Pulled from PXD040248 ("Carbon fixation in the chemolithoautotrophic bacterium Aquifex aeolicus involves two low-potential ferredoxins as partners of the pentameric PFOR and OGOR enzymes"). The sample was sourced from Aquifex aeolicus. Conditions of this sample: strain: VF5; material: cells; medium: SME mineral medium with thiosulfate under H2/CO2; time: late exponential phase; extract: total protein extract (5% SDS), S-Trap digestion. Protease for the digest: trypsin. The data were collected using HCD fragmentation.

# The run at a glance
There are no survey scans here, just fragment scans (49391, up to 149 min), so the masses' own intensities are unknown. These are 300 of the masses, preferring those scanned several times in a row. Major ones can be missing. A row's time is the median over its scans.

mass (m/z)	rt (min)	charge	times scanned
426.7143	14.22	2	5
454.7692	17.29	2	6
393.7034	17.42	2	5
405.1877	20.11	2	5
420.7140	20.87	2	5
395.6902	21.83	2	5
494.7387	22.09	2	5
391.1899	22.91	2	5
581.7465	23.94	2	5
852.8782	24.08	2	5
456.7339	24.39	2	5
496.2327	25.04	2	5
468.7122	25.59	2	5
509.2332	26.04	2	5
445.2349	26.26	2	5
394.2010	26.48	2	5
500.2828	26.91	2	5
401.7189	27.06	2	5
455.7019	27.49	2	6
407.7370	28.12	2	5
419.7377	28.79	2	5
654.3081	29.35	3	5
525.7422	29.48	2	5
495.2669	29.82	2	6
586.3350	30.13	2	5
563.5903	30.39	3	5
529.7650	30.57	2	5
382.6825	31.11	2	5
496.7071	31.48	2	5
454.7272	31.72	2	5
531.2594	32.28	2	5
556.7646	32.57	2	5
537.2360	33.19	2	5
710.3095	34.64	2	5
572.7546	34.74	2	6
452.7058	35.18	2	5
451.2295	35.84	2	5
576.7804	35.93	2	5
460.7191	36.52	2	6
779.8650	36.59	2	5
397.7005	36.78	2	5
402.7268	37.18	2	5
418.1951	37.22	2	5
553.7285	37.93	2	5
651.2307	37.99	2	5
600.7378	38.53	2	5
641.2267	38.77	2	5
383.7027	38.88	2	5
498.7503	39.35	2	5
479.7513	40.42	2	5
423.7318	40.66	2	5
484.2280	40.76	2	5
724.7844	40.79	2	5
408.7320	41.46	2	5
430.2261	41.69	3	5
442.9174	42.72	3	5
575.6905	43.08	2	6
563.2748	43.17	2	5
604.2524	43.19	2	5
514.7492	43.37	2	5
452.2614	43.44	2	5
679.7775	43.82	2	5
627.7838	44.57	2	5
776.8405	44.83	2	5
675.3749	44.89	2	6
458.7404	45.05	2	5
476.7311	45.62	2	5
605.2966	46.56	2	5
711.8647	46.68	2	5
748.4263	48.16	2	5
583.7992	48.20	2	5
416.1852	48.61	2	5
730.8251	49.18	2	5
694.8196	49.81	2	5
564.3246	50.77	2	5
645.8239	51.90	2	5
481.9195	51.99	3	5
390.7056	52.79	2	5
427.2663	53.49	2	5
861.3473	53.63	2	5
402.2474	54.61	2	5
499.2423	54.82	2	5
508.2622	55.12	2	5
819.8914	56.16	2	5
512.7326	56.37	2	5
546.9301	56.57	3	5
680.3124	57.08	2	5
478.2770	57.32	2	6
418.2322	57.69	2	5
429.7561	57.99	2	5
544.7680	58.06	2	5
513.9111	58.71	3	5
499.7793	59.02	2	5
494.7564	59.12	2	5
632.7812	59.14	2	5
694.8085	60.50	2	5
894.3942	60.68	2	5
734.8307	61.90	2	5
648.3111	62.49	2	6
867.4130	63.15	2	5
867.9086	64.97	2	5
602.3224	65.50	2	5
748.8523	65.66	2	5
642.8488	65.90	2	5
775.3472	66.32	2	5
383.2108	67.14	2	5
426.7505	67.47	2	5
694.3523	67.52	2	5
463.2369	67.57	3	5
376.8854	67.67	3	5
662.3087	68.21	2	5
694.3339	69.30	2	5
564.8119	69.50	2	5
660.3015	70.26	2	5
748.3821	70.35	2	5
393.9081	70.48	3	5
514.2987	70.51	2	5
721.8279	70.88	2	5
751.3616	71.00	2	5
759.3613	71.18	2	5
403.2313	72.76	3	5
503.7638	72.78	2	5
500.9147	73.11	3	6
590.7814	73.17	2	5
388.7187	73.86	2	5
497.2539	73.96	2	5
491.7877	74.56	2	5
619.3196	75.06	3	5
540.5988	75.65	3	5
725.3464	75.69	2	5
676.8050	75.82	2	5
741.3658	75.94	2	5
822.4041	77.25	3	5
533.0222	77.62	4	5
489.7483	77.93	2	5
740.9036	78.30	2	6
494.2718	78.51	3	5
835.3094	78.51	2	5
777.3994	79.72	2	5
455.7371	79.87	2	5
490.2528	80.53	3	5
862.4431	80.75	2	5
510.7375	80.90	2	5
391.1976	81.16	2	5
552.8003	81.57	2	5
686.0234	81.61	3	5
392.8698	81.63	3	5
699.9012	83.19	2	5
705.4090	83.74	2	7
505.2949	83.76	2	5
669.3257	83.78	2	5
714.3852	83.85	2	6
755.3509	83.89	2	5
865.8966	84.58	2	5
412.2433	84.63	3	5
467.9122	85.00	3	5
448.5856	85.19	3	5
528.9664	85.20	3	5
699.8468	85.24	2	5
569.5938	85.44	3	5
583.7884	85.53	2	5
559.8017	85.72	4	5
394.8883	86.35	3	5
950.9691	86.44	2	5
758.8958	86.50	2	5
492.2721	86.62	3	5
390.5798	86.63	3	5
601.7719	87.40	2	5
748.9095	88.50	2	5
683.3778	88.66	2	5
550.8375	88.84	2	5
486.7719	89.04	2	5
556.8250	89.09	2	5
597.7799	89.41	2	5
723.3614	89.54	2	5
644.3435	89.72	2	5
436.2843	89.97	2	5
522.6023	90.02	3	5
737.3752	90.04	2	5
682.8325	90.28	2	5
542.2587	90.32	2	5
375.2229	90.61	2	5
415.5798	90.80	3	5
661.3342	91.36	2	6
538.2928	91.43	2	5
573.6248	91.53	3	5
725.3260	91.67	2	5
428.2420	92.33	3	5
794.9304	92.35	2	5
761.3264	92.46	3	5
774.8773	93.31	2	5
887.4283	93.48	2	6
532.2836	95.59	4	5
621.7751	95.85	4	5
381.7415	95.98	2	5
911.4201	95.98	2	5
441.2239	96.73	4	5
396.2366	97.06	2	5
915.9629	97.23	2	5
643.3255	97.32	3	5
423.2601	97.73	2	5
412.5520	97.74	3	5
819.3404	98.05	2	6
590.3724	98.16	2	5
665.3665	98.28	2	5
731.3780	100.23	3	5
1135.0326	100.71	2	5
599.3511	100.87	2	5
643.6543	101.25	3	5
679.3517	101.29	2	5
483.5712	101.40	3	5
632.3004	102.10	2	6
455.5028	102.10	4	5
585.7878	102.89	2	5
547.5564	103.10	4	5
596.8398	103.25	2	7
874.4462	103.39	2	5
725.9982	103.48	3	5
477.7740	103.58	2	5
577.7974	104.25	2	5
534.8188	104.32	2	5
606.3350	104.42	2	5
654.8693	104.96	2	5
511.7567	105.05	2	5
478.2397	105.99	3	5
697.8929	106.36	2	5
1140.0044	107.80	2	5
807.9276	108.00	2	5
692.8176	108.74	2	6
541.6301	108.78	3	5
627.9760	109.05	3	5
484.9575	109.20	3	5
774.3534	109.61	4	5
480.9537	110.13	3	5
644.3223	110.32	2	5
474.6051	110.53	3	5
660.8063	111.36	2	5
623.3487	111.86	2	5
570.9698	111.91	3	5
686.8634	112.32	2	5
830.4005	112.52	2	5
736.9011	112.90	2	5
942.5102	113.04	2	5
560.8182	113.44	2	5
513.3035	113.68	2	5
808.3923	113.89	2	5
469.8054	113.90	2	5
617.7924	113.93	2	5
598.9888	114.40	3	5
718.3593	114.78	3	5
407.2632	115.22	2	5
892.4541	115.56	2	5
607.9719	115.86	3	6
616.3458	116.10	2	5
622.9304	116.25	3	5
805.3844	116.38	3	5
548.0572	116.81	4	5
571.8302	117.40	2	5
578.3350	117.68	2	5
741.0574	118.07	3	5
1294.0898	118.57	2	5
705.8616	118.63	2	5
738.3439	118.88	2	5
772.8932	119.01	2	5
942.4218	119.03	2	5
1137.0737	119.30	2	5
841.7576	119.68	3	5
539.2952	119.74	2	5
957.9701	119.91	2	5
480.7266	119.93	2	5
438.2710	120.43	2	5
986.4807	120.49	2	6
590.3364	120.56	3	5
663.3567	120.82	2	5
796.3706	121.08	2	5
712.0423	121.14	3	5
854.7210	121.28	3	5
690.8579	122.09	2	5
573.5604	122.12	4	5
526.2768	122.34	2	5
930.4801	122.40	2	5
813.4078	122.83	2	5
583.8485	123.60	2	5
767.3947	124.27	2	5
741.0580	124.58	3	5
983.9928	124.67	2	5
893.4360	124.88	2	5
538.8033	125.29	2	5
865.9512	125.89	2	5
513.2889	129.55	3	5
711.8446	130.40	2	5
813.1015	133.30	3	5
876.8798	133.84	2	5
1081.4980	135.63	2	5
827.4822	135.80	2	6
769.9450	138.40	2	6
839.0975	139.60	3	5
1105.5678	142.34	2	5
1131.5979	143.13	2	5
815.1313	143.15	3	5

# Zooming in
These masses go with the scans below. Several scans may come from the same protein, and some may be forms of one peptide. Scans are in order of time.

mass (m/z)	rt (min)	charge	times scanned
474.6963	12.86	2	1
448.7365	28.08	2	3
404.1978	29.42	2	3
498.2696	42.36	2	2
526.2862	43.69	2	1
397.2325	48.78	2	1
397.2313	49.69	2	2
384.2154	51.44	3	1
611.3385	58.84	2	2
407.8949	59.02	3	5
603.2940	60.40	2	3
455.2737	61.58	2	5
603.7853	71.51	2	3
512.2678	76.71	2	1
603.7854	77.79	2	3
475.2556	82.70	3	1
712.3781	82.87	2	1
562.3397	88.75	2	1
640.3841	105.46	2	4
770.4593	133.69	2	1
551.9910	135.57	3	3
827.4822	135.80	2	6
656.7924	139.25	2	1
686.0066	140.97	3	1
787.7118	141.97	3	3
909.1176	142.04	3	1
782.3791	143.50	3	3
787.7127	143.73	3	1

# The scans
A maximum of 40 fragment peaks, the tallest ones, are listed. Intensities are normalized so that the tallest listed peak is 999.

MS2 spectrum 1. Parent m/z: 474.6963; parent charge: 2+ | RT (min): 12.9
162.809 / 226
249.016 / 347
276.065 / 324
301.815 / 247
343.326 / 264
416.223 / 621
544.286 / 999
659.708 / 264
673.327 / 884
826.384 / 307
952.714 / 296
Rank 1: DC[+57.0215]EGAPGSR 90%
Source protein: Sulfide-quinone reductase (sqr, O67931)
Matched peaks:
- 276.07: b2+
- 416.22: y4+
- 544.29: y6+
- 673.33: y7+

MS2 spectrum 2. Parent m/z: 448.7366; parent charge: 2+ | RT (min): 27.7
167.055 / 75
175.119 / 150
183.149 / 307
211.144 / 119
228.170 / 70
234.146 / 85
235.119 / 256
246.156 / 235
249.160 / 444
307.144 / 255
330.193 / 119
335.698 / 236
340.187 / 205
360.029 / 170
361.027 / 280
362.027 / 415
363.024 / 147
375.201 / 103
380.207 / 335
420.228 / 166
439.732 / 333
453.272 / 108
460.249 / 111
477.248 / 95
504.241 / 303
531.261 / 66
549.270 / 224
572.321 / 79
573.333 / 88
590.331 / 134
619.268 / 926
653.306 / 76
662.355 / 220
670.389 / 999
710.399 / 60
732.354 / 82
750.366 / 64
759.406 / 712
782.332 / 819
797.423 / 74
Rank 1: HPIELC[+57.0215]K 99%
Source protein: Sulfide-quinone reductase (sqr, O67931)
Matched peaks:
- 235.12: b2+
- 307.14: y2+
- 330.19: b3-H2O+
- 340.19: int PIE
- 380.21: y6++
- 420.23: y3+
- 439.73: prec-H2O++
- 453.27: int PIEL
- 477.25: b4+
- 531.26: y4-H2O+
- 549.27: y4+
- 572.32: b5-H2O+
- 590.33: b5+
- 662.36: y5+
- 732.35: b6-H2O+
- 750.37: b6+
- 759.41: y6+

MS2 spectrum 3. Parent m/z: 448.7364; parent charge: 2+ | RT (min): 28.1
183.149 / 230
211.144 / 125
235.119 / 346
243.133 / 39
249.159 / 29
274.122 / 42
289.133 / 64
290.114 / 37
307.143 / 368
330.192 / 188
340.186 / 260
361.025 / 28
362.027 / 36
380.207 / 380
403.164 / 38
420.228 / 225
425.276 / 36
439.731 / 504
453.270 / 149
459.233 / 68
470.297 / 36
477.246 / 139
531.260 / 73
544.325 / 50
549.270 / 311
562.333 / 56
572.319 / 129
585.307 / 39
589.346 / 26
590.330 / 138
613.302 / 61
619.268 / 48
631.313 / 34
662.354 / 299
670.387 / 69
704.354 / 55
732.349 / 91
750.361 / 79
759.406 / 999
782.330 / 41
Same precursor as scan 2 and at about the same time. The peaks in common include scan 2's b5+, b6+, y2+, y3+, y4+, y5+, y6+ and y6++.
Rank 1: HPIELC[+57.0215]K 99%
Source protein: Sulfide-quinone reductase (sqr, O67931)
Matched peaks:
- 183.15: int PI-CO
- 211.14: int PI
- 235.12: b2+
- 243.13: int IE
- 274.12: int LC[+57.0215]
- 289.13: y2-H2O+
- 290.11: y2-NH3+
- 307.14: y2+
- 330.19: b3-H2O+
- 340.19: int PIE
- 380.21: y6++
- 403.16: int ELC[+57.0215]
- 420.23: y3+
- 439.73: prec-H2O++
- 453.27: int PIEL
- 459.23: b4-H2O+
- 477.25: b4+
- 531.26: y4-H2O+
- 549.27: y4+
- 562.33: a5+
- 572.32: b5-H2O+
- 590.33: b5+
- 613.30: int PIELC[+57.0215]
- 662.35: y5+
- 732.35: b6-H2O+
- 750.36: b6+
- 759.41: y6+

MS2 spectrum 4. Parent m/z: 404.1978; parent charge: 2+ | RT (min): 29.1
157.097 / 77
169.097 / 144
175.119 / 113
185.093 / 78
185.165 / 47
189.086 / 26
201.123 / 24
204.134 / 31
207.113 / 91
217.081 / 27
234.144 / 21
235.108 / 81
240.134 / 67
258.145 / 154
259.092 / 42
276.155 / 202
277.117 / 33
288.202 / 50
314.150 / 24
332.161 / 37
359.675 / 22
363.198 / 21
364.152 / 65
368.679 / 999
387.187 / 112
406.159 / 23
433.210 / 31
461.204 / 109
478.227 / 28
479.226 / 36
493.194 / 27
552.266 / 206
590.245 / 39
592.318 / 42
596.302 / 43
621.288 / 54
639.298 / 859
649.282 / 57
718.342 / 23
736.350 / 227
Rank 1: APSFEEK 98%
Source protein: Sulfide-quinone reductase (sqr, O67931)
Matched peaks:
- 157.10: int PS-CO
- 169.10: b2+
- 185.09: int PS
- 207.11: int SF-CO
- 235.11: int SF
- 258.15: y2-H2O+
- 259.09: int EE
- 276.16: y2+
- 277.12: int FE
- 314.15: int PSF-H2O
- 332.16: int PSF
- 359.68: y6-H2O++
- 364.15: int SFE
- 368.68: y6++
- 387.19: y3-H2O+
- 406.16: int FEE
- 461.20: int PSFE
- 493.19: int SFEE
- 552.27: y4+
- 590.25: int PSFEE
- 621.29: y5-H2O+
- 639.30: y5+
- 718.34: y6-H2O+
- 736.35: y6+

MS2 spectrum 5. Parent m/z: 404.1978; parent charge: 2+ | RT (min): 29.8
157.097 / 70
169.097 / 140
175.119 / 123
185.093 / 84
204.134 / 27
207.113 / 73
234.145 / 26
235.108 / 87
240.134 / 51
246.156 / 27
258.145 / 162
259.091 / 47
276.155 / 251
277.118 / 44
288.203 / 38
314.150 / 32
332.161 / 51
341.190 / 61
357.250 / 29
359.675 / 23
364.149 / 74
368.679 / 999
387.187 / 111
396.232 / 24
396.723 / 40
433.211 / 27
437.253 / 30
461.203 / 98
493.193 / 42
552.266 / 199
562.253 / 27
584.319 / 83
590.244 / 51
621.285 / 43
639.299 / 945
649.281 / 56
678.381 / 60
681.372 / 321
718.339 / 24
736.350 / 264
Same precursor as scan 4. The peaks in common include that scan's b2+, y2+, y4+, y5+, y6+ and y6++.
Rank 1: APSFEEK 98%
Source protein: Sulfide-quinone reductase (sqr, O67931)
Matched peaks:
- 157.10: int PS-CO
- 169.10: b2+
- 185.09: int PS
- 207.11: int SF-CO
- 235.11: int SF
- 258.15: y2-H2O+
- 259.09: int EE
- 276.16: y2+
- 277.12: int FE
- 314.15: int PSF-H2O
- 332.16: int PSF
- 359.68: y6-H2O++
- 364.15: int SFE
- 368.68: y6++
- 387.19: y3-H2O+
- 461.20: int PSFE
- 493.19: int SFEE
- 552.27: y4+
- 590.24: int PSFEE
- 621.29: y5-H2O+
- 639.30: y5+
- 718.34: y6-H2O+
- 736.35: y6+

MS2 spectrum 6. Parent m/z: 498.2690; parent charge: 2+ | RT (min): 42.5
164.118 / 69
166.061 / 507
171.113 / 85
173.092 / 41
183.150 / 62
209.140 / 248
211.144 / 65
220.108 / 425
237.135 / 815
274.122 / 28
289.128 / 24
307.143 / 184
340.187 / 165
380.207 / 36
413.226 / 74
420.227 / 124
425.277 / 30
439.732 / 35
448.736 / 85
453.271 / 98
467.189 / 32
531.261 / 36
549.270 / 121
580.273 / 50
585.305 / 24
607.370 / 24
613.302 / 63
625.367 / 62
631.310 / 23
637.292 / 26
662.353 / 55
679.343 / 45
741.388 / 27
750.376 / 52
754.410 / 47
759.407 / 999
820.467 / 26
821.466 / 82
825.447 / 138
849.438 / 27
Compared with scan 2, the neutral mass is about 99.06 Da heavier. Shared peaks include scan 2's y2+, y3+, y4+, y5+, y6+ and y6++.
Rank 1: VHPIELC[+57.0215]K 99%
Source protein: Sulfide-quinone reductase (sqr, O67931)
Matched peaks:
- 183.15: int PI-CO
- 209.14: a2+
- 211.14: int PI
- 237.14: b2+
- 274.12: int LC[+57.0215]
- 307.14: y2+
- 340.19: int PIE
- 380.21: y6++
- 420.23: y3+
- 439.73: y7-H2O++
- 448.74: y7++
- 453.27: int PIEL
- 531.26: y4-H2O+
- 549.27: y4+
- 613.30: int PIELC[+57.0215]
- 662.35: y5+
- 759.41: y6+

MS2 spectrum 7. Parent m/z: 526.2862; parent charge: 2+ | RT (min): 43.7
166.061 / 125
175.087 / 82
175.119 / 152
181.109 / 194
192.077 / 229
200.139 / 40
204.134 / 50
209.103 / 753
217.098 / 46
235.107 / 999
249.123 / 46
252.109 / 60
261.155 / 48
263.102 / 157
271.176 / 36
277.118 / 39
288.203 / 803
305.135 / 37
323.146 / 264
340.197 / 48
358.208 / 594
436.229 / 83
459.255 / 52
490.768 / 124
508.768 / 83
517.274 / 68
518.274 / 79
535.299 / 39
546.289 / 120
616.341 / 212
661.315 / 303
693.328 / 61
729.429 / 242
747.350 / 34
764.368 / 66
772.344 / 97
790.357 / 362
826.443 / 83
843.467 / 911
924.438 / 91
Rank 1: AHNIVNDIR 99%
Source protein: Sulfide-quinone reductase (sqr, O67931)
Matched peaks:
- 175.12: y1+
- 181.11: a2+
- 209.10: b2+
- 252.11: int HN
- 271.18: y2-NH3+
- 288.20: y2+
- 305.14: b3-H2O+
- 323.15: b3+
- 436.23: b4+
- 490.77: y8++
- 517.27: y4+
- 518.27: b5-NH3+
- 535.30: b5+
- 616.34: y5+
- 729.43: y6+
- 764.37: b7+
- 826.44: y7-NH3+
- 843.47: y7+

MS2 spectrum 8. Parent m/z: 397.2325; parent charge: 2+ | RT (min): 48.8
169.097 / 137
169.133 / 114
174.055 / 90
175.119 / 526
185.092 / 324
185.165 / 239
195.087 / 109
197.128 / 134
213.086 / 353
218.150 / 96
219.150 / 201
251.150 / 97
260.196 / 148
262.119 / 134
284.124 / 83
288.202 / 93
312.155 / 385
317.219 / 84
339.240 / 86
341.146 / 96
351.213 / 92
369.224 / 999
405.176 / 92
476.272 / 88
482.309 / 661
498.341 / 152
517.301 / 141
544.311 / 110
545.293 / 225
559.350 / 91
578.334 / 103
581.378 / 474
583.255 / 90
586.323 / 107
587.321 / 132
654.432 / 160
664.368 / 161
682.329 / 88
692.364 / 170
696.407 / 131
Rank 1: DPVIPPR 90%
Source protein: Sulfide-quinone reductase (sqr, O67931)
Matched peaks:
- 169.13: int PV-CO
- 175.12: y1+
- 185.09: a2+
- 197.13: int PV
- 213.09: b2+
- 312.16: b3+
- 351.21: y3-H2O+
- 369.22: y3+
- 482.31: y4+
- 581.38: y5+

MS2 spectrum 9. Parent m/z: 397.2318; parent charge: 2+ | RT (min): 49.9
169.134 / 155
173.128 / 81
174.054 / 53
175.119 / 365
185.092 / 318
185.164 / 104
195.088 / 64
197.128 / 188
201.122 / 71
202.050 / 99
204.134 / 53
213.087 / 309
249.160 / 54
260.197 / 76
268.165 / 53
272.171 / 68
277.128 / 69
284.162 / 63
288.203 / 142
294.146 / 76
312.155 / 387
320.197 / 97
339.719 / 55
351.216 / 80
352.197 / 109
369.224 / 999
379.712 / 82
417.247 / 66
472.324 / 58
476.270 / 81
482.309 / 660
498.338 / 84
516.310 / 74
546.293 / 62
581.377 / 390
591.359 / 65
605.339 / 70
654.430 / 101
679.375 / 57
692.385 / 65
The same precursor as scan 8. The peaks in common include that scan's b2+, b3+, y1+, y3+, y4+ and y5+.
Rank 1: DPVIPPR 99%
Source protein: Sulfide-quinone reductase (sqr, O67931)
Matched peaks:
- 169.13: int PV-CO
- 175.12: y1+
- 185.09: a2+
- 197.13: int PV
- 213.09: b2+
- 272.17: y2+
- 284.16: a3+
- 294.15: b3-H2O+
- 312.16: b3+
- 339.72: y6++
- 351.22: y3-H2O+
- 352.20: y3-NH3+
- 369.22: y3+
- 482.31: y4+
- 581.38: y5+

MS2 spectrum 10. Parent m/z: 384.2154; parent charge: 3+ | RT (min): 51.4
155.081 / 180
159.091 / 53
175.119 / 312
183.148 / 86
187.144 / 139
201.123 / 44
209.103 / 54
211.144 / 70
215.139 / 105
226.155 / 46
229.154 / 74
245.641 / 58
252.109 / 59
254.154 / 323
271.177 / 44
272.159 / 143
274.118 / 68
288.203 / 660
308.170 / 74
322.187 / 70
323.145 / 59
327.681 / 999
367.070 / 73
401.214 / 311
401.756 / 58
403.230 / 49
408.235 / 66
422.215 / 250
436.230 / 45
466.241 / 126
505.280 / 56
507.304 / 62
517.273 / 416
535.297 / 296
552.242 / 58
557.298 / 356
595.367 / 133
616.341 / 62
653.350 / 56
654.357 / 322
Compared with scan 7, this peptide measures about 99.07 Da heavier. The peaks in common include that scan's y1+, y2+, y4+ and y5+. Shifted by that mass: that scan's b2+ to 308.17 (b3+ here), b3+ to 422.22 (b4+ here), b4+ to 535.30 (b5+ here).
Rank 1: VAHNIVNDIR 99%
Source protein: Sulfide-quinone reductase (sqr, O67931)
Matched peaks:
- 175.12: y1+
- 271.18: y2-NH3+
- 288.20: y2+
- 308.17: b3+
- 323.15: int AHN
- 403.23: y3+
- 422.22: b4+
- 436.23: int AHNI
- 507.30: a5+
- 517.27: y4+
- 535.30: b5+
- 616.34: y5+

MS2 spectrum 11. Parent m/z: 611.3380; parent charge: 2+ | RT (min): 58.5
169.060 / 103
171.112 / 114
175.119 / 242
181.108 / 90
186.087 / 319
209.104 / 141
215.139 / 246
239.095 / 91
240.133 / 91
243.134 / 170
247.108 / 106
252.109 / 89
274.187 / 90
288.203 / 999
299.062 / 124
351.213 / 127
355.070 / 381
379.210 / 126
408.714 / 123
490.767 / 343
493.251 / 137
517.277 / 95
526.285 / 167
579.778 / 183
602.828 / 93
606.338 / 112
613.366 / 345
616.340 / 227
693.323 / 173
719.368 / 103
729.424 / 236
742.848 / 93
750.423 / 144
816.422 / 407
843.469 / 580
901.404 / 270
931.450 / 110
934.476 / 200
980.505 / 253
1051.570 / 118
Relative to scan 10, this peptide measures about 71.04 Da heavier. The peaks in common include that scan's y1+, y2+, y4+ and y5+. Shifted by that mass: that scan's b3+ to 379.21 (b4+ here), b4+ to 493.25 (b5+ here), b5+ to 606.34 (b6+ here).
Rank 1: AVAHNIVNDIR 99%
Source protein: Sulfide-quinone reductase (sqr, O67931)
Matched peaks:
- 171.11: b2+
- 175.12: y1+
- 181.11: int AH-CO
- 209.10: int AH
- 252.11: int HN
- 288.20: y2+
- 351.21: a4+
- 379.21: b4+
- 490.77: y8++
- 493.25: b5+
- 517.28: y4+
- 526.29: y9++
- 602.83: prec-NH3++
- 606.34: b6+
- 616.34: y5+
- 729.42: y6+
- 843.47: y7+
- 934.48: b9+
- 1051.57: y9+

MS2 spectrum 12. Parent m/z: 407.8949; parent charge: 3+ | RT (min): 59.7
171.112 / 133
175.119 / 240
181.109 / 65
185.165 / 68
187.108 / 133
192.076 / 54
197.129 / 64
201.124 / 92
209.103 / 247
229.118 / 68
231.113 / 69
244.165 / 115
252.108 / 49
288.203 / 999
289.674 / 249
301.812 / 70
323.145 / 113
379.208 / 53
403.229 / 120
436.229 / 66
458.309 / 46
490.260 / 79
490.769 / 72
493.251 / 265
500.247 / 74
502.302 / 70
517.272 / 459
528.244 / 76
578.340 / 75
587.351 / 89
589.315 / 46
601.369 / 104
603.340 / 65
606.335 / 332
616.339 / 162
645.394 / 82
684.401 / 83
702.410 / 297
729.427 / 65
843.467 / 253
Same neutral mass as scan 11, in a different charge state. Shared peaks include scan 11's b6+, y1+, y2+, y4+, y5+, y6+, y7+ and y8++.
Rank 1: AVAHNIVNDIR 99%
Source protein: Sulfide-quinone reductase (sqr, O67931)
Matched peaks:
- 171.11: b2+
- 175.12: y1+
- 181.11: int AH-CO
- 201.12: int DI-CO
- 209.10: int AH
- 229.12: int DI
- 252.11: int HN
- 288.20: y2+
- 323.15: int AHN
- 379.21: b4+
- 403.23: y3+
- 436.23: int AHNI
- 490.77: y8++
- 493.25: b5+
- 500.25: y4-NH3+
- 517.27: y4+
- 578.34: a6+
- 606.34: b6+
- 616.34: y5+
- 729.43: y6+
- 843.47: y7+

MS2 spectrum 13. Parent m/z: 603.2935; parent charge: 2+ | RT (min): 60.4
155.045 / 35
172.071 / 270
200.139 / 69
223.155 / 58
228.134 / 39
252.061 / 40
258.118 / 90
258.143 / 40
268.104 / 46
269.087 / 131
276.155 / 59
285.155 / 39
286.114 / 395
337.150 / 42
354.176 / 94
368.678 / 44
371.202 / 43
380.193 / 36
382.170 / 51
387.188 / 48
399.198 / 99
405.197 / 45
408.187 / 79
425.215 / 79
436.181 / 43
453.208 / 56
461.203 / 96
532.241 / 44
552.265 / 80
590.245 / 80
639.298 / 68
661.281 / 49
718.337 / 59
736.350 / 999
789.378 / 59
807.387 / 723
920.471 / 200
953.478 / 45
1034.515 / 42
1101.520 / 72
Against scan 4, this peptide measures about 398.19 Da heavier. Shared peaks include scan 4's y2+, y4+, y5+, y6+ and y6++.
Rank 1: NGNIAPSFEEK 99%
Source protein: Sulfide-quinone reductase (sqr, O67931)
Matched peaks:
- 155.05: b2-NH3+
- 172.07: b2+
- 200.14: int NI-CO
- 228.13: int NI
- 258.12: a3+
- 258.14: y2-H2O+
- 268.10: b3-H2O+
- 269.09: b3-NH3+
- 276.16: y2+
- 285.16: int GNI
- 286.11: b3+
- 368.68: y6++
- 371.20: a4+
- 382.17: b4-NH3+
- 387.19: y3-H2O+
- 399.20: b4+
- 405.20: y3+
- 453.21: b5-NH3+
- 461.20: int PSFE
- 552.27: y4+
- 590.25: int PSFEE
- 639.30: y5+
- 718.34: y6-H2O+
- 736.35: y6+
- 789.38: y7-H2O+
- 807.39: y7+
- 920.47: y8+
- 1034.52: y9+

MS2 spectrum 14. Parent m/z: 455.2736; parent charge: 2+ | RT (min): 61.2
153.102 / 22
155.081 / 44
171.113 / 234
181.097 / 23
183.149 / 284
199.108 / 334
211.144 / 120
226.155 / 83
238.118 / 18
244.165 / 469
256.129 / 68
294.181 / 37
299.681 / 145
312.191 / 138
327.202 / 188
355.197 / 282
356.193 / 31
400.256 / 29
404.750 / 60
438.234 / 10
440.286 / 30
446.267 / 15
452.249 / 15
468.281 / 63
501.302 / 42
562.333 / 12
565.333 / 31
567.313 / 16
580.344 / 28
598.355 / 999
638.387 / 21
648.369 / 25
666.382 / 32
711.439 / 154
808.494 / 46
Rank 1: TPIPTGVPK 99%
Source protein: Sulfide-quinone reductase (sqr, O67931)
Matched peaks:
- 171.11: a2+
- 181.10: b2-H2O+
- 183.15: int PI-CO
- 199.11: b2+
- 211.14: int PI
- 226.16: y2-H2O+
- 238.12: int PTG-H2O
- 244.17: y2+
- 256.13: int PTG
- 294.18: b3-H2O+
- 299.68: y6++
- 312.19: b3+
- 355.20: int PTGV
- 400.26: y4+
- 404.75: y8++
- 446.27: prec-H2O++
- 452.25: int PTGVP
- 501.30: y5+
- 565.33: int PIPTGV
- 567.31: b6+
- 580.34: y6-H2O+
- 598.36: y6+
- 638.39: a7+
- 648.37: b7-H2O+
- 666.38: b7+
- 711.44: y7+
- 808.49: y8+

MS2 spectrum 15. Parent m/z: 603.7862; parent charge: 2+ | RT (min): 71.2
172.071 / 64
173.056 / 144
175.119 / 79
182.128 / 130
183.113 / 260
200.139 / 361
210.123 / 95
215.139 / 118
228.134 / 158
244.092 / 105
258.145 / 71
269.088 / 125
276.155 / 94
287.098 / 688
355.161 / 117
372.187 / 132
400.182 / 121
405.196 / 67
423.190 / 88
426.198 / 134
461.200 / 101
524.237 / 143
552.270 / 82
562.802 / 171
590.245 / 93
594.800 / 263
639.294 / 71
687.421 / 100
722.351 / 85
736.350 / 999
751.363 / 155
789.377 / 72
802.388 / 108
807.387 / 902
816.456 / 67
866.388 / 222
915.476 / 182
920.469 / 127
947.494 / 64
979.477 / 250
Against scan 13, the neutral mass is about 0.99 Da heavier. Recurring here: that scan's y2+, y3+, y4+, y5+, y6+, y7+ and y8+. Moved by the same mass: scan 13's b2+ to 173.06, b3+ to 287.10, b4+ to 400.18.
Rank 1: N[+0.9840]GNIAPSFEEK 85%; or NGN[+0.9840]IAPSFEEK 10%
Source protein: Sulfide-quinone reductase (sqr, O67931)
Matched peaks (best match):
- 172.07: int GN
- 173.06: b2+
- 200.14: int NI-CO
- 228.13: int NI
- 258.15: y2-H2O+
- 269.09: b3-H2O+
- 276.16: y2+
- 287.10: b3+
- 372.19: a4+
- 400.18: b4+
- 405.20: y3+
- 461.20: int PSFE
- 552.27: y4+
- 590.25: int PSFEE
- 639.29: y5+
- 736.35: y6+
- 789.38: y7-H2O+
- 807.39: y7+
- 920.47: y8+

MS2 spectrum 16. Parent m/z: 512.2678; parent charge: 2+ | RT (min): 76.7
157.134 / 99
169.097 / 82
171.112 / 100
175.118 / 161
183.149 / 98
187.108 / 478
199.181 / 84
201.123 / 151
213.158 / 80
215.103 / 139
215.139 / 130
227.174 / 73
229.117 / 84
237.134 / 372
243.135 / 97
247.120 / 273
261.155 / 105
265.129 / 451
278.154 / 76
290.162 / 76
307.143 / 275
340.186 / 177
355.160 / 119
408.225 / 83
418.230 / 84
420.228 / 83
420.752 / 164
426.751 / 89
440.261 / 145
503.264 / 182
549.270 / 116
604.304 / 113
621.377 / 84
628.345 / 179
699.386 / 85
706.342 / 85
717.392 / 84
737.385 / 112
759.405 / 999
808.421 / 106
Against scan 6, the neutral mass is about 28.00 Da heavier. Recurring here: scan 6's y2+, y3+, y4+ and y6+. Shifted by that mass: that scan's b2+ to 265.13.
Rank 1: [+27.9949]-VHPIELC[+57.0215]K 80%
Source protein: Sulfide-quinone reductase (sqr, O67931), if the peptide is right
Matched peaks:
- 215.14: int IE-CO
- 237.13: a2+
- 243.14: int IE
- 247.12: b2-H2O+
- 265.13: b2+
- 307.14: y2+
- 340.19: int PIE
- 420.23: y3+
- 503.26: prec-H2O++
- 549.27: y4+
- 604.30: b5+
- 699.39: b6-H2O+
- 717.39: b6+
- 759.41: y6+

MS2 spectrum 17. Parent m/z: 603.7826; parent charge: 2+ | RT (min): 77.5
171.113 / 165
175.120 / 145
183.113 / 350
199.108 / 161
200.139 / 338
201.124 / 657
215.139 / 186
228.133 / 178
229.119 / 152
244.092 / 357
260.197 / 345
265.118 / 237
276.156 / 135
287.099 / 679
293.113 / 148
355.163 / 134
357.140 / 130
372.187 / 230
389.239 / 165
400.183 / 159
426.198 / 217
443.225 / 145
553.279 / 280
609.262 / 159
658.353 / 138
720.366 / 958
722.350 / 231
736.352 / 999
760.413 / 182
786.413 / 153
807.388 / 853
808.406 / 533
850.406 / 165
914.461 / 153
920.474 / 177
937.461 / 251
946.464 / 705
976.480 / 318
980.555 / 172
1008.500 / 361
Rank 1: N[+0.9840]GNIAPSFEEK 40%; or NGN[+0.9840]IAPSFEEK 5%
Source protein: Sulfide-quinone reductase (sqr, O67931), if the peptide is right
Matched peaks (best match):
- 276.16: y2+
- 287.10: b3+
- 372.19: a4+
- 400.18: b4+
- 736.35: y6+
- 807.39: y7+
- 920.47: y8+

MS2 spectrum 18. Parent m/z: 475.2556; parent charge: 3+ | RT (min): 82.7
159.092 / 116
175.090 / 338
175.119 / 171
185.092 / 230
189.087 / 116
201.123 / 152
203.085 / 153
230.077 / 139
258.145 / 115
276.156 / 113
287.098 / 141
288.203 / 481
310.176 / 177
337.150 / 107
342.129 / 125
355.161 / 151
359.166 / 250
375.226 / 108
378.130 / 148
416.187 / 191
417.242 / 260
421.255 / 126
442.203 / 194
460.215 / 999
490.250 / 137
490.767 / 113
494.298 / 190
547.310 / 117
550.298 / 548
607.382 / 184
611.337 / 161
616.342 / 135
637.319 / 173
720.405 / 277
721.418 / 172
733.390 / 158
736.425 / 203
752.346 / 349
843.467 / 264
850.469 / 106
Against scan 12, this peptide measures about 202.08 Da heavier. Shared peaks include scan 12's y1+, y2+, y5+, y7+ and y8++.
Rank 1: AMAVAHNIVNDIR 99%
Source protein: Sulfide-quinone reductase (sqr, O67931)
Matched peaks:
- 175.09: a2+
- 175.12: y1+
- 203.09: b2+
- 288.20: y2+
- 490.77: y8++
- 611.34: y11++
- 616.34: y5+
- 843.47: y7+

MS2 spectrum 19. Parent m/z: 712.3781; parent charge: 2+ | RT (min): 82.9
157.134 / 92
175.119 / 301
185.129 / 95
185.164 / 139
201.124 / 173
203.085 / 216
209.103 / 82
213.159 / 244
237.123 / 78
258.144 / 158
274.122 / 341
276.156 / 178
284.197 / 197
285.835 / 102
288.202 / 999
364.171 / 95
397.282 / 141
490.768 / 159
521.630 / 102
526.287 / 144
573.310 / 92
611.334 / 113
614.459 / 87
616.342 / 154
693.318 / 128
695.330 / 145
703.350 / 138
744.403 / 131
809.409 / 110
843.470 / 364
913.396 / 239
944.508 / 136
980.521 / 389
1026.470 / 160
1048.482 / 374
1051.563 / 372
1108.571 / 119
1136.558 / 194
The same neutral mass as scan 18, in a different charge state and at about the same time. Shared peaks include that scan's b2+, y1+, y2+, y5+, y7+, y8++ and y11++.
Rank 1: AMAVAHNIVNDIR 99%
Source protein: Sulfide-quinone reductase (sqr, O67931)
Matched peaks:
- 175.12: y1+
- 185.16: int IV-CO
- 203.09: b2+
- 209.10: int AH
- 213.16: int IV
- 274.12: b3+
- 288.20: y2+
- 490.77: y8++
- 526.29: y9++
- 611.33: y11++
- 616.34: y5+
- 695.33: b7+
- 843.47: y7+
- 980.52: y8+
- 1051.56: y9+
- 1136.56: b11+

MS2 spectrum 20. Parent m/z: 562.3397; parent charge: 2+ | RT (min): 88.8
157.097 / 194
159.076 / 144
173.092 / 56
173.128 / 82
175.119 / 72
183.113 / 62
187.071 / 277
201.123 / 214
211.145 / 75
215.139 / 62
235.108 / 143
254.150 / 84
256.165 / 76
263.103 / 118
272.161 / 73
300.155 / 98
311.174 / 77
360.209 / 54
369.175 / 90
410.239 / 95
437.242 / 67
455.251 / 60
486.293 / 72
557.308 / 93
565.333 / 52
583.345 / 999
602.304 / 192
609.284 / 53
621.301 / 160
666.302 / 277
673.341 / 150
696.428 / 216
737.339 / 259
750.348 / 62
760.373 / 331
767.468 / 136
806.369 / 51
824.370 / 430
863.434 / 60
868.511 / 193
Rank 1: GVVTAIPPIEK 99%
Source protein: Sulfide-quinone reductase (sqr, O67931)
Matched peaks:
- 157.10: b2+
- 254.15: int VTA-H2O
- 256.17: b3+
- 272.16: int VTA
- 410.24: b5-H2O+
- 437.24: int PPIE
- 486.29: y4+
- 565.33: y5-H2O+
- 583.35: y5+
- 696.43: y6+
- 767.47: y7+
- 868.51: y8+

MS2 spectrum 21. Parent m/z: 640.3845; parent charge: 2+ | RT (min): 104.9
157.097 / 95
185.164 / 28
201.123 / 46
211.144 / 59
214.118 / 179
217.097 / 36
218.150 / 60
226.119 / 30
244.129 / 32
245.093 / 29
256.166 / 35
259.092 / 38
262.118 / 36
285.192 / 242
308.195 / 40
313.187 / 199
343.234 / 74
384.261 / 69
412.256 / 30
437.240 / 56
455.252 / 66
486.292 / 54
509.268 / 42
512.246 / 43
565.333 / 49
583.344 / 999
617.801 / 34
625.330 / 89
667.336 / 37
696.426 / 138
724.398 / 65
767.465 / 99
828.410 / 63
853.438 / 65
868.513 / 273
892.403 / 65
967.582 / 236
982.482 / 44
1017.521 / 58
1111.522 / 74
Compared with scan 20, the neutral mass is about 156.09 Da heavier. Recurring here: that scan's b2+, y4+, y5+, y6+, y7+ and y8+. Moved by the same mass: that scan's b3+ to 412.26 (b5+ here).
Rank 1: GVGVVTAIPPIEK 99%
Source protein: Sulfide-quinone reductase (sqr, O67931)
Matched peaks:
- 157.10: b2+
- 201.12: int VT
- 211.14: int IP
- 214.12: b3+
- 256.17: int VGV
- 285.19: a4+
- 308.20: int IPP
- 313.19: b4+
- 384.26: a5+
- 412.26: b5+
- 437.24: int PPIE
- 486.29: y4+
- 565.33: y5-H2O+
- 583.34: y5+
- 696.43: y6+
- 767.47: y7+
- 868.51: y8+
- 967.58: y9+

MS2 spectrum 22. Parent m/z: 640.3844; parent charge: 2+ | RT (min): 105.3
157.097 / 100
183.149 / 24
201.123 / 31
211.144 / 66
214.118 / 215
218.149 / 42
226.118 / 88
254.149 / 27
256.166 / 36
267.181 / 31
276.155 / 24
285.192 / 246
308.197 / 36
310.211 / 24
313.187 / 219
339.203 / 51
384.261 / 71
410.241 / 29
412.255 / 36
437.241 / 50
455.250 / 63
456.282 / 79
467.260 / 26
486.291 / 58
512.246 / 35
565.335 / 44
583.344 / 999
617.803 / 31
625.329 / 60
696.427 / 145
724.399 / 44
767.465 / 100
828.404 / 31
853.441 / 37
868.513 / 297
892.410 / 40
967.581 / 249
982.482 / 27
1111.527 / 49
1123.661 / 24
The same precursor as scan 21 and at about the same time. Shared peaks include scan 21's b4+, b5+, y4+, y5+, y6+, y7+, y8+ and y9+.
Rank 1: GVGVVTAIPPIEK 99%
Source protein: Sulfide-quinone reductase (sqr, O67931)
Matched peaks:
- 157.10: b2+
- 183.15: int IP-CO
- 201.12: int VT
- 211.14: int IP
- 214.12: b3+
- 256.17: int VGV
- 276.16: y2+
- 285.19: a4+
- 308.20: int IPP
- 313.19: b4+
- 384.26: a5+
- 412.26: b5+
- 437.24: int PPIE
- 486.29: y4+
- 565.34: y5-H2O+
- 583.34: y5+
- 696.43: y6+
- 767.47: y7+
- 868.51: y8+
- 967.58: y9+
- 1123.66: y11+

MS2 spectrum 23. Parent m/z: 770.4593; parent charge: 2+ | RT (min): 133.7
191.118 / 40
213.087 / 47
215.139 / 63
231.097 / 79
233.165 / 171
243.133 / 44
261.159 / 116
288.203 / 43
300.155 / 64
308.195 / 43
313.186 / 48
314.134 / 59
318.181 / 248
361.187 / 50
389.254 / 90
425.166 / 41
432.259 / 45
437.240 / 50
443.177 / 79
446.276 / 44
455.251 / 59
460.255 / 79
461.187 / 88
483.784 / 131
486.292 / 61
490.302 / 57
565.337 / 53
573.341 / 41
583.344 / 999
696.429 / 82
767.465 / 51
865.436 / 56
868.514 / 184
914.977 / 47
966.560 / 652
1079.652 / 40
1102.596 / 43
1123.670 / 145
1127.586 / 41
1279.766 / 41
Relative to scan 21, this peptide measures about 260.15 Da heavier. Recurring here: scan 21's y4+, y5+, y6+, y7+ and y8+. Moved by the same mass: that scan's b4+ to 573.34 (b6+ here).
Rank 1: IFGVGVVTAIPPIEK 99%
Source protein: Sulfide-quinone reductase (sqr, O67931)
Matched peaks:
- 215.14: int IE-CO
- 233.17: a2+
- 243.13: int IE
- 261.16: b2+
- 308.20: int IPP
- 313.19: int GVGV
- 318.18: b3+
- 361.19: int FGVG
- 437.24: int PPIE
- 486.29: y4+
- 565.34: y5-H2O+
- 573.34: b6+
- 583.34: y5+
- 696.43: y6+
- 767.47: y7+
- 868.51: y8+
- 1123.67: y11+
- 1279.77: y13+

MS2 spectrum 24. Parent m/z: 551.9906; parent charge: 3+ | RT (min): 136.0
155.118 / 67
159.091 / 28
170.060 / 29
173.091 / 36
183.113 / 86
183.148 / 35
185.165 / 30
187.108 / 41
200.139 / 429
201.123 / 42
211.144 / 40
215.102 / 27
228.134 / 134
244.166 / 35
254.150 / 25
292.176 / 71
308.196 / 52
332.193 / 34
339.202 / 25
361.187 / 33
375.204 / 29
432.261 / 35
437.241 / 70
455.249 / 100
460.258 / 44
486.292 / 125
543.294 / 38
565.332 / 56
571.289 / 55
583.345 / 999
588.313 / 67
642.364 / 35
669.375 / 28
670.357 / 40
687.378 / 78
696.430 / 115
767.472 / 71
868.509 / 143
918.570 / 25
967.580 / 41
Compared with scan 23, this peptide measures about 114.05 Da heavier. The peaks in common include that scan's y4+, y5+, y6+, y7+ and y8+. Moved by the same mass: scan 23's b2+ to 375.20 (b3+ here), b6+ to 687.38 (b7+ here).
Rank 1: NIFGVGVVTAIPPIEK 99%
Source protein: Sulfide-quinone reductase (sqr, O67931)
Matched peaks:
- 173.09: int TA
- 183.11: int VT-H2O
- 183.15: int IP-CO
- 200.14: a2+
- 201.12: int VT
- 211.14: int IP
- 228.13: b2+
- 292.18: y5++
- 308.20: int IPP
- 361.19: int FGVG
- 375.20: b3+
- 437.24: int PPIE
- 486.29: y4+
- 565.33: y5-H2O+
- 571.29: b6-NH3+
- 583.35: y5+
- 588.31: b6+
- 669.38: b7-H2O+
- 670.36: b7-NH3+
- 687.38: b7+
- 696.43: y6+
- 767.47: y7+
- 868.51: y8+
- 967.58: y9+

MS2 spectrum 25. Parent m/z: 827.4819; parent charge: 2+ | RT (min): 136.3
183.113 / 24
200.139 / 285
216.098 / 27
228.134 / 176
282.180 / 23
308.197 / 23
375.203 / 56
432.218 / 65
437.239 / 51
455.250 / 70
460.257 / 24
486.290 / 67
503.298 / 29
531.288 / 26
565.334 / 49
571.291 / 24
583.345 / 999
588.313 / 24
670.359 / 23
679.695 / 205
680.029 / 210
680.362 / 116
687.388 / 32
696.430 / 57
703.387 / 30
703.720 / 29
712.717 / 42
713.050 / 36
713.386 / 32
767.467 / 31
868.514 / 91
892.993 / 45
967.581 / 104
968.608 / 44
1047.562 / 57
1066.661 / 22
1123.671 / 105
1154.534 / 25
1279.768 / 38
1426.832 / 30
Same neutral mass as scan 24, at another charge and at about the same time. Shared peaks include scan 24's b6+, b7+, y4+, y5+, y6+, y7+, y8+ and y9+.
Rank 1: NIFGVGVVTAIPPIEK 99%
Source protein: Sulfide-quinone reductase (sqr, O67931)
Matched peaks:
- 200.14: a2+
- 228.13: b2+
- 282.18: int AIP
- 308.20: int IPP
- 375.20: b3+
- 437.24: int PPIE
- 486.29: y4+
- 503.30: a5+
- 531.29: b5+
- 565.33: y5-H2O+
- 571.29: b6-NH3+
- 583.35: y5+
- 588.31: b6+
- 670.36: b7-NH3+
- 687.39: b7+
- 696.43: y6+
- 767.47: y7+
- 868.51: y8+
- 967.58: y9+
- 1066.66: y10+
- 1123.67: y11+
- 1279.77: y13+
- 1426.83: y14+

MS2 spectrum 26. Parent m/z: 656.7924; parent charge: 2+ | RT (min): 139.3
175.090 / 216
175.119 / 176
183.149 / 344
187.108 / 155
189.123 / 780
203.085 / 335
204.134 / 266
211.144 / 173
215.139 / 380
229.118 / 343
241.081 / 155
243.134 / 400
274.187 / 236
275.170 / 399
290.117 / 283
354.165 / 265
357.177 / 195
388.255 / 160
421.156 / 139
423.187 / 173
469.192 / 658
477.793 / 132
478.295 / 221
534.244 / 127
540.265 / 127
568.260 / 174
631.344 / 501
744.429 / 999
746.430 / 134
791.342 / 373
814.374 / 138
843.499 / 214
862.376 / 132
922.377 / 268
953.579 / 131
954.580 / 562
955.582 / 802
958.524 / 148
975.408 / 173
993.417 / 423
Rank 1: TGMMIEQMAMAV 99%
Source protein: Sulfide-quinone reductase (sqr, O67931)
Matched peaks:
- 189.12: y2+
- 290.12: b3+
- 421.16: b4+
- 534.24: b5+
- 791.34: b7+
- 922.38: b8+
- 975.41: b9-H2O+
- 993.42: b9+

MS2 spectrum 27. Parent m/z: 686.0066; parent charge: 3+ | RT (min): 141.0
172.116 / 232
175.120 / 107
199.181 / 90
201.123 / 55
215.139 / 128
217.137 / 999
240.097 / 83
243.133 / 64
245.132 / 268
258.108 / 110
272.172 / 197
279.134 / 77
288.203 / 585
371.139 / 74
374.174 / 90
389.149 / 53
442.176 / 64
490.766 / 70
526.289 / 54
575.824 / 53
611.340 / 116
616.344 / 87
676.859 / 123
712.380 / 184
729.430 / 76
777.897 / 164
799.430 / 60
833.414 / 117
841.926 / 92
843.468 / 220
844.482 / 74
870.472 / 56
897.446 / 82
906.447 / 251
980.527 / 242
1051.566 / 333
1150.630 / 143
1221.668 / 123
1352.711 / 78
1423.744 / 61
Compared with scan 18, this peptide measures about 632.25 Da heavier. Recurring here: that scan's y1+, y2+, y5+, y7+, y8++ and y11++.
Rank 1: MIEQMAMAVAHNIVNDIR 99%
Source protein: Sulfide-quinone reductase (sqr, O67931)
Matched peaks:
- 175.12: y1+
- 215.14: int IE-CO
- 217.14: a2+
- 240.10: int EQ-H2O
- 243.13: int IE
- 245.13: b2+
- 258.11: int EQ
- 288.20: y2+
- 371.14: int EQM-H2O
- 374.17: b3+
- 389.15: int EQM
- 490.77: y8++
- 526.29: y9++
- 575.82: y10++
- 611.34: y11++
- 616.34: y5+
- 676.86: y12++
- 712.38: y13++
- 729.43: y6+
- 777.90: y14++
- 833.41: y15-NH3++
- 841.93: y15++
- 843.47: y7+
- 897.45: y16-H2O++
- 906.45: y16++
- 980.53: y8+
- 1051.57: y9+
- 1150.63: y10+
- 1221.67: y11+
- 1352.71: y12+
- 1423.74: y13+

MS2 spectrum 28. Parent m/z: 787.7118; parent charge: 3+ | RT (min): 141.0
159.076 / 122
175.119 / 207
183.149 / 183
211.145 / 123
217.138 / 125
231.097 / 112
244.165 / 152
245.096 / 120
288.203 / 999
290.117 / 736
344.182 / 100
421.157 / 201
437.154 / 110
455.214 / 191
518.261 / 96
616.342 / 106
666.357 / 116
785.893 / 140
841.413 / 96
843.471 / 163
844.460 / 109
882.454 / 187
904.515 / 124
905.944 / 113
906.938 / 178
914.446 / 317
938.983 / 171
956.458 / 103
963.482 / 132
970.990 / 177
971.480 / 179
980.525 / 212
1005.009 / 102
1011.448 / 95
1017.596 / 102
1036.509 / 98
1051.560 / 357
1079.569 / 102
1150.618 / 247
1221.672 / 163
Rank 1: TGMMIEQM[+15.9949]AMAVAHNIVNDIR 50%; or TGMMIEQMAM[+15.9949]AVAHNIVNDIR 50%
Source protein: Sulfide-quinone reductase (sqr, O67931)
Matched peaks (best match):
- 159.08: b2+
- 175.12: y1+
- 288.20: y2+
- 290.12: b3+
- 421.16: b4+
- 616.34: y5+
- 785.89: y14++
- 841.41: y15-NH3++
- 843.47: y7+
- 914.45: y16++
- 938.98: y17-CH4SO++
- 970.99: y17++
- 980.53: y8+
- 1036.51: y18++
- 1051.56: y9+
- 1221.67: y11+

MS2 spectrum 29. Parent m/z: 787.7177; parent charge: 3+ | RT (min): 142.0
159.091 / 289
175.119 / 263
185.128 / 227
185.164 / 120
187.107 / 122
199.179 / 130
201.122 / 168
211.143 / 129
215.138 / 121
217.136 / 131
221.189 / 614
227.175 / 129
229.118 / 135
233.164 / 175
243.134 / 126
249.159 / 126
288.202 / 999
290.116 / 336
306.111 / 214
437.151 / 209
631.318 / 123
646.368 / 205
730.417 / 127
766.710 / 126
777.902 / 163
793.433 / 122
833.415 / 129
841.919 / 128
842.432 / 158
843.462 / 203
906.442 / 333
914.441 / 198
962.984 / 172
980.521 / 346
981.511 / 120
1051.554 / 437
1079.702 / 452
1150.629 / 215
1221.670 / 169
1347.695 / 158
Rank 1: TGM[+15.9949]MIEQMAMAVAHNIVNDIR 45%; or TGMM[+15.9949]IEQMAMAVAHNIVNDIR 40%
Source protein: Sulfide-quinone reductase (sqr, O67931)
Matched peaks (best match):
- 175.12: y1+
- 201.12: int DI-CO
- 215.14: int IE-CO
- 229.12: int DI
- 243.13: int IE
- 288.20: y2+
- 306.11: b3+
- 437.15: b4+
- 777.90: y14++
- 833.42: y15-NH3++
- 841.92: y15++
- 843.46: y7+
- 906.44: y16++
- 962.98: y17++
- 980.52: y8+
- 1051.55: y9+
- 1150.63: y10+
- 1221.67: y11+

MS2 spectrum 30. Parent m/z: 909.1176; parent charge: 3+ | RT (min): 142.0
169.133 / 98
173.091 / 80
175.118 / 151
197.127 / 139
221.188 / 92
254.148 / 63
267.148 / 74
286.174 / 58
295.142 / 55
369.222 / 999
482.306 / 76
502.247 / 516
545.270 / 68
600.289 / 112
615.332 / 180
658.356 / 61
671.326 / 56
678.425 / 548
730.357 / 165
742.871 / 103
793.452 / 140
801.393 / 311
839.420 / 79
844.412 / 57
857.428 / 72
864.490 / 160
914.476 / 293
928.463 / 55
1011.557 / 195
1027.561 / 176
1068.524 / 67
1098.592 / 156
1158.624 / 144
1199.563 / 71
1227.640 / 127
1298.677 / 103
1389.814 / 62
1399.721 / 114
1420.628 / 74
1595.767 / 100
Compared with scan 8, the neutral mass is about 1931.88 Da heavier. Shared peaks include that scan's y1+, y3+ and y4+.
Rank 1: LSAIC[+57.0215]IADFGEDAGFFFADPVIPPR 99%
Source protein: Sulfide-quinone reductase (sqr, O67931)
Matched peaks:
- 169.13: int PV-CO
- 175.12: y1+
- 197.13: int PV
- 254.15: b3-H2O+
- 267.15: int FF-CO
- 295.14: int FF
- 369.22: y3+
- 482.31: y4+
- 545.27: b5+
- 658.36: b6+
- 678.43: y6+
- 793.45: y7+
- 839.42: y15++
- 844.41: b8+
- 864.49: y8+
- 1011.56: y9+
- 1158.62: y10+
- 1420.63: b14+

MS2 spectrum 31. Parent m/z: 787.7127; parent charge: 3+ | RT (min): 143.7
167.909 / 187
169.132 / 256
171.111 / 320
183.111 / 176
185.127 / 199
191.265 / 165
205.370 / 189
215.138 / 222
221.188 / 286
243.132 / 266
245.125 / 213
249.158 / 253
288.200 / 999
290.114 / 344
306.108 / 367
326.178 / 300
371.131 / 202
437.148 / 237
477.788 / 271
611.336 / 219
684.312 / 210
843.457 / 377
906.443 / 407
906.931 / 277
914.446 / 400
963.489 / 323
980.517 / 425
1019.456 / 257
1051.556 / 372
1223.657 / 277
Compared with scan 27, this peptide measures about 305.12 Da heavier. Shared peaks include scan 27's y2+, y7+, y8+, y9+, y11++ and y16++.
Rank 1: TGM[+15.9949]MIEQMAMAVAHNIVNDIR 50%; or TGMM[+15.9949]IEQMAMAVAHNIVNDIR 30%
Source protein: Sulfide-quinone reductase (sqr, O67931)
Matched peaks (best match):
- 171.11: int AV
- 215.14: int IE-CO
- 243.13: int IE
- 288.20: y2+
- 306.11: b3+
- 437.15: b4+
- 611.34: y11++
- 843.46: y7+
- 906.44: y16++
- 963.49: y8-NH3+
- 980.52: y8+
- 1051.56: y9+

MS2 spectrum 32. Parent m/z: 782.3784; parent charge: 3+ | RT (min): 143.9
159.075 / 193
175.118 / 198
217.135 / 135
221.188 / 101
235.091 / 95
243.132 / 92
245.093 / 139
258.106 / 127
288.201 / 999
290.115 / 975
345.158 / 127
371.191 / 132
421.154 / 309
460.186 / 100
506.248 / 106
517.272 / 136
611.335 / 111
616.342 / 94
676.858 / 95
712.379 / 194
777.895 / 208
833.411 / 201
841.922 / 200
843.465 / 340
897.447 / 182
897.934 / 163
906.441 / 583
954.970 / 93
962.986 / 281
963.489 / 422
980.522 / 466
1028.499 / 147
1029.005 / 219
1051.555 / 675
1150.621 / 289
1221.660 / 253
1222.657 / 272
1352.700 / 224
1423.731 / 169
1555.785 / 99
Against scan 27, this peptide measures about 289.12 Da heavier. Shared peaks include scan 27's y11++, y12+, y12++, y13+, y13++, y14++, y15++ and y16++.
Rank 1: TGMMIEQMAMAVAHNIVNDIR 99%
Source protein: Sulfide-quinone reductase (sqr, O67931)
Matched peaks:
- 159.08: b2+
- 175.12: y1+
- 243.13: int IE
- 258.11: int EQ
- 288.20: y2+
- 290.12: b3+
- 371.19: int IEQ
- 421.15: b4+
- 460.19: int EQMA
- 517.27: y4+
- 611.34: y11++
- 616.34: y5+
- 676.86: y12++
- 712.38: y13++
- 777.90: y14++
- 833.41: y15-NH3++
- 841.92: y15++
- 843.47: y7+
- 897.45: y16-H2O++
- 897.93: y16-NH3++
- 906.44: y16++
- 962.99: y17++
- 963.49: y8-NH3+
- 980.52: y8+
- 1028.50: y18++
- 1029.01: y18++ M+1
- 1051.56: y9+
- 1150.62: y10+
- 1221.66: y11+
- 1222.66: y11+ M+1
- 1352.70: y12+
- 1423.73: y13+

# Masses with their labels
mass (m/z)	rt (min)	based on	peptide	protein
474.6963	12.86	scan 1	DC[+57.0215]EGAPGSR	sqr
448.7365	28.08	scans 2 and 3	HPIELC[+57.0215]K	sqr
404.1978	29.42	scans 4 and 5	APSFEEK	sqr
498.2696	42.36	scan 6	VHPIELC[+57.0215]K	sqr
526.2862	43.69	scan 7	AHNIVNDIR	sqr
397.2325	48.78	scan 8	DPVIPPR	sqr
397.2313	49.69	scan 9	DPVIPPR	sqr
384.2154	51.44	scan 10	VAHNIVNDIR	sqr
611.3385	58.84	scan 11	AVAHNIVNDIR	sqr
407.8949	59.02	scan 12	AVAHNIVNDIR	sqr
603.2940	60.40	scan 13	NGNIAPSFEEK	sqr
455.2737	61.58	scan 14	TPIPTGVPK	sqr
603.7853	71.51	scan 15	N[+0.9840]GNIAPSFEEK (site uncertain)	sqr
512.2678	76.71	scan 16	[+27.9949]-VHPIELC[+57.0215]K (uncertain)	sqr, if the peptide is right
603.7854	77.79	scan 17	N[+0.9840]GNIAPSFEEK (only a guess)	sqr, if the peptide is right
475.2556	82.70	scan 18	AMAVAHNIVNDIR	sqr
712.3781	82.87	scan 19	AMAVAHNIVNDIR	sqr
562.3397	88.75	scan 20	GVVTAIPPIEK	sqr
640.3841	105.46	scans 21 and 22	GVGVVTAIPPIEK	sqr
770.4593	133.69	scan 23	IFGVGVVTAIPPIEK	sqr
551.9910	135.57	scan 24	NIFGVGVVTAIPPIEK	sqr
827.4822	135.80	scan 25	NIFGVGVVTAIPPIEK	sqr
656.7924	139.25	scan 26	TGMMIEQMAMAV	sqr
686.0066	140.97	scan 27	MIEQMAMAVAHNIVNDIR	sqr
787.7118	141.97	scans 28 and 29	TGMMIEQM[+15.9949]AMAVAHNIVNDIR (site uncertain)	sqr
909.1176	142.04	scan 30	LSAIC[+57.0215]IADFGEDAGFFFADPVIPPR	sqr
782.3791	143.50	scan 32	TGMMIEQMAMAVAHNIVNDIR	sqr
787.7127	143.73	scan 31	TGM[+15.9949]MIEQMAMAVAHNIVNDIR (site uncertain)	sqr

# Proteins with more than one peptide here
- Scans 1, 2, 3, 4, 5, 6, 7, 8, 9, 10, 11, 12, 13, 14, 15, 18, 19, 20, 21, 22, 23, 24, 25, 26, 27, 28, 29, 30, 31 and 32: 19 peptides of Sulfide-quinone reductase (sqr, O67931). These scans cover residues 288-333, 343-367, 395-405 and 413-429 of its 430 residues. Scans 16 and 17 may belong here too.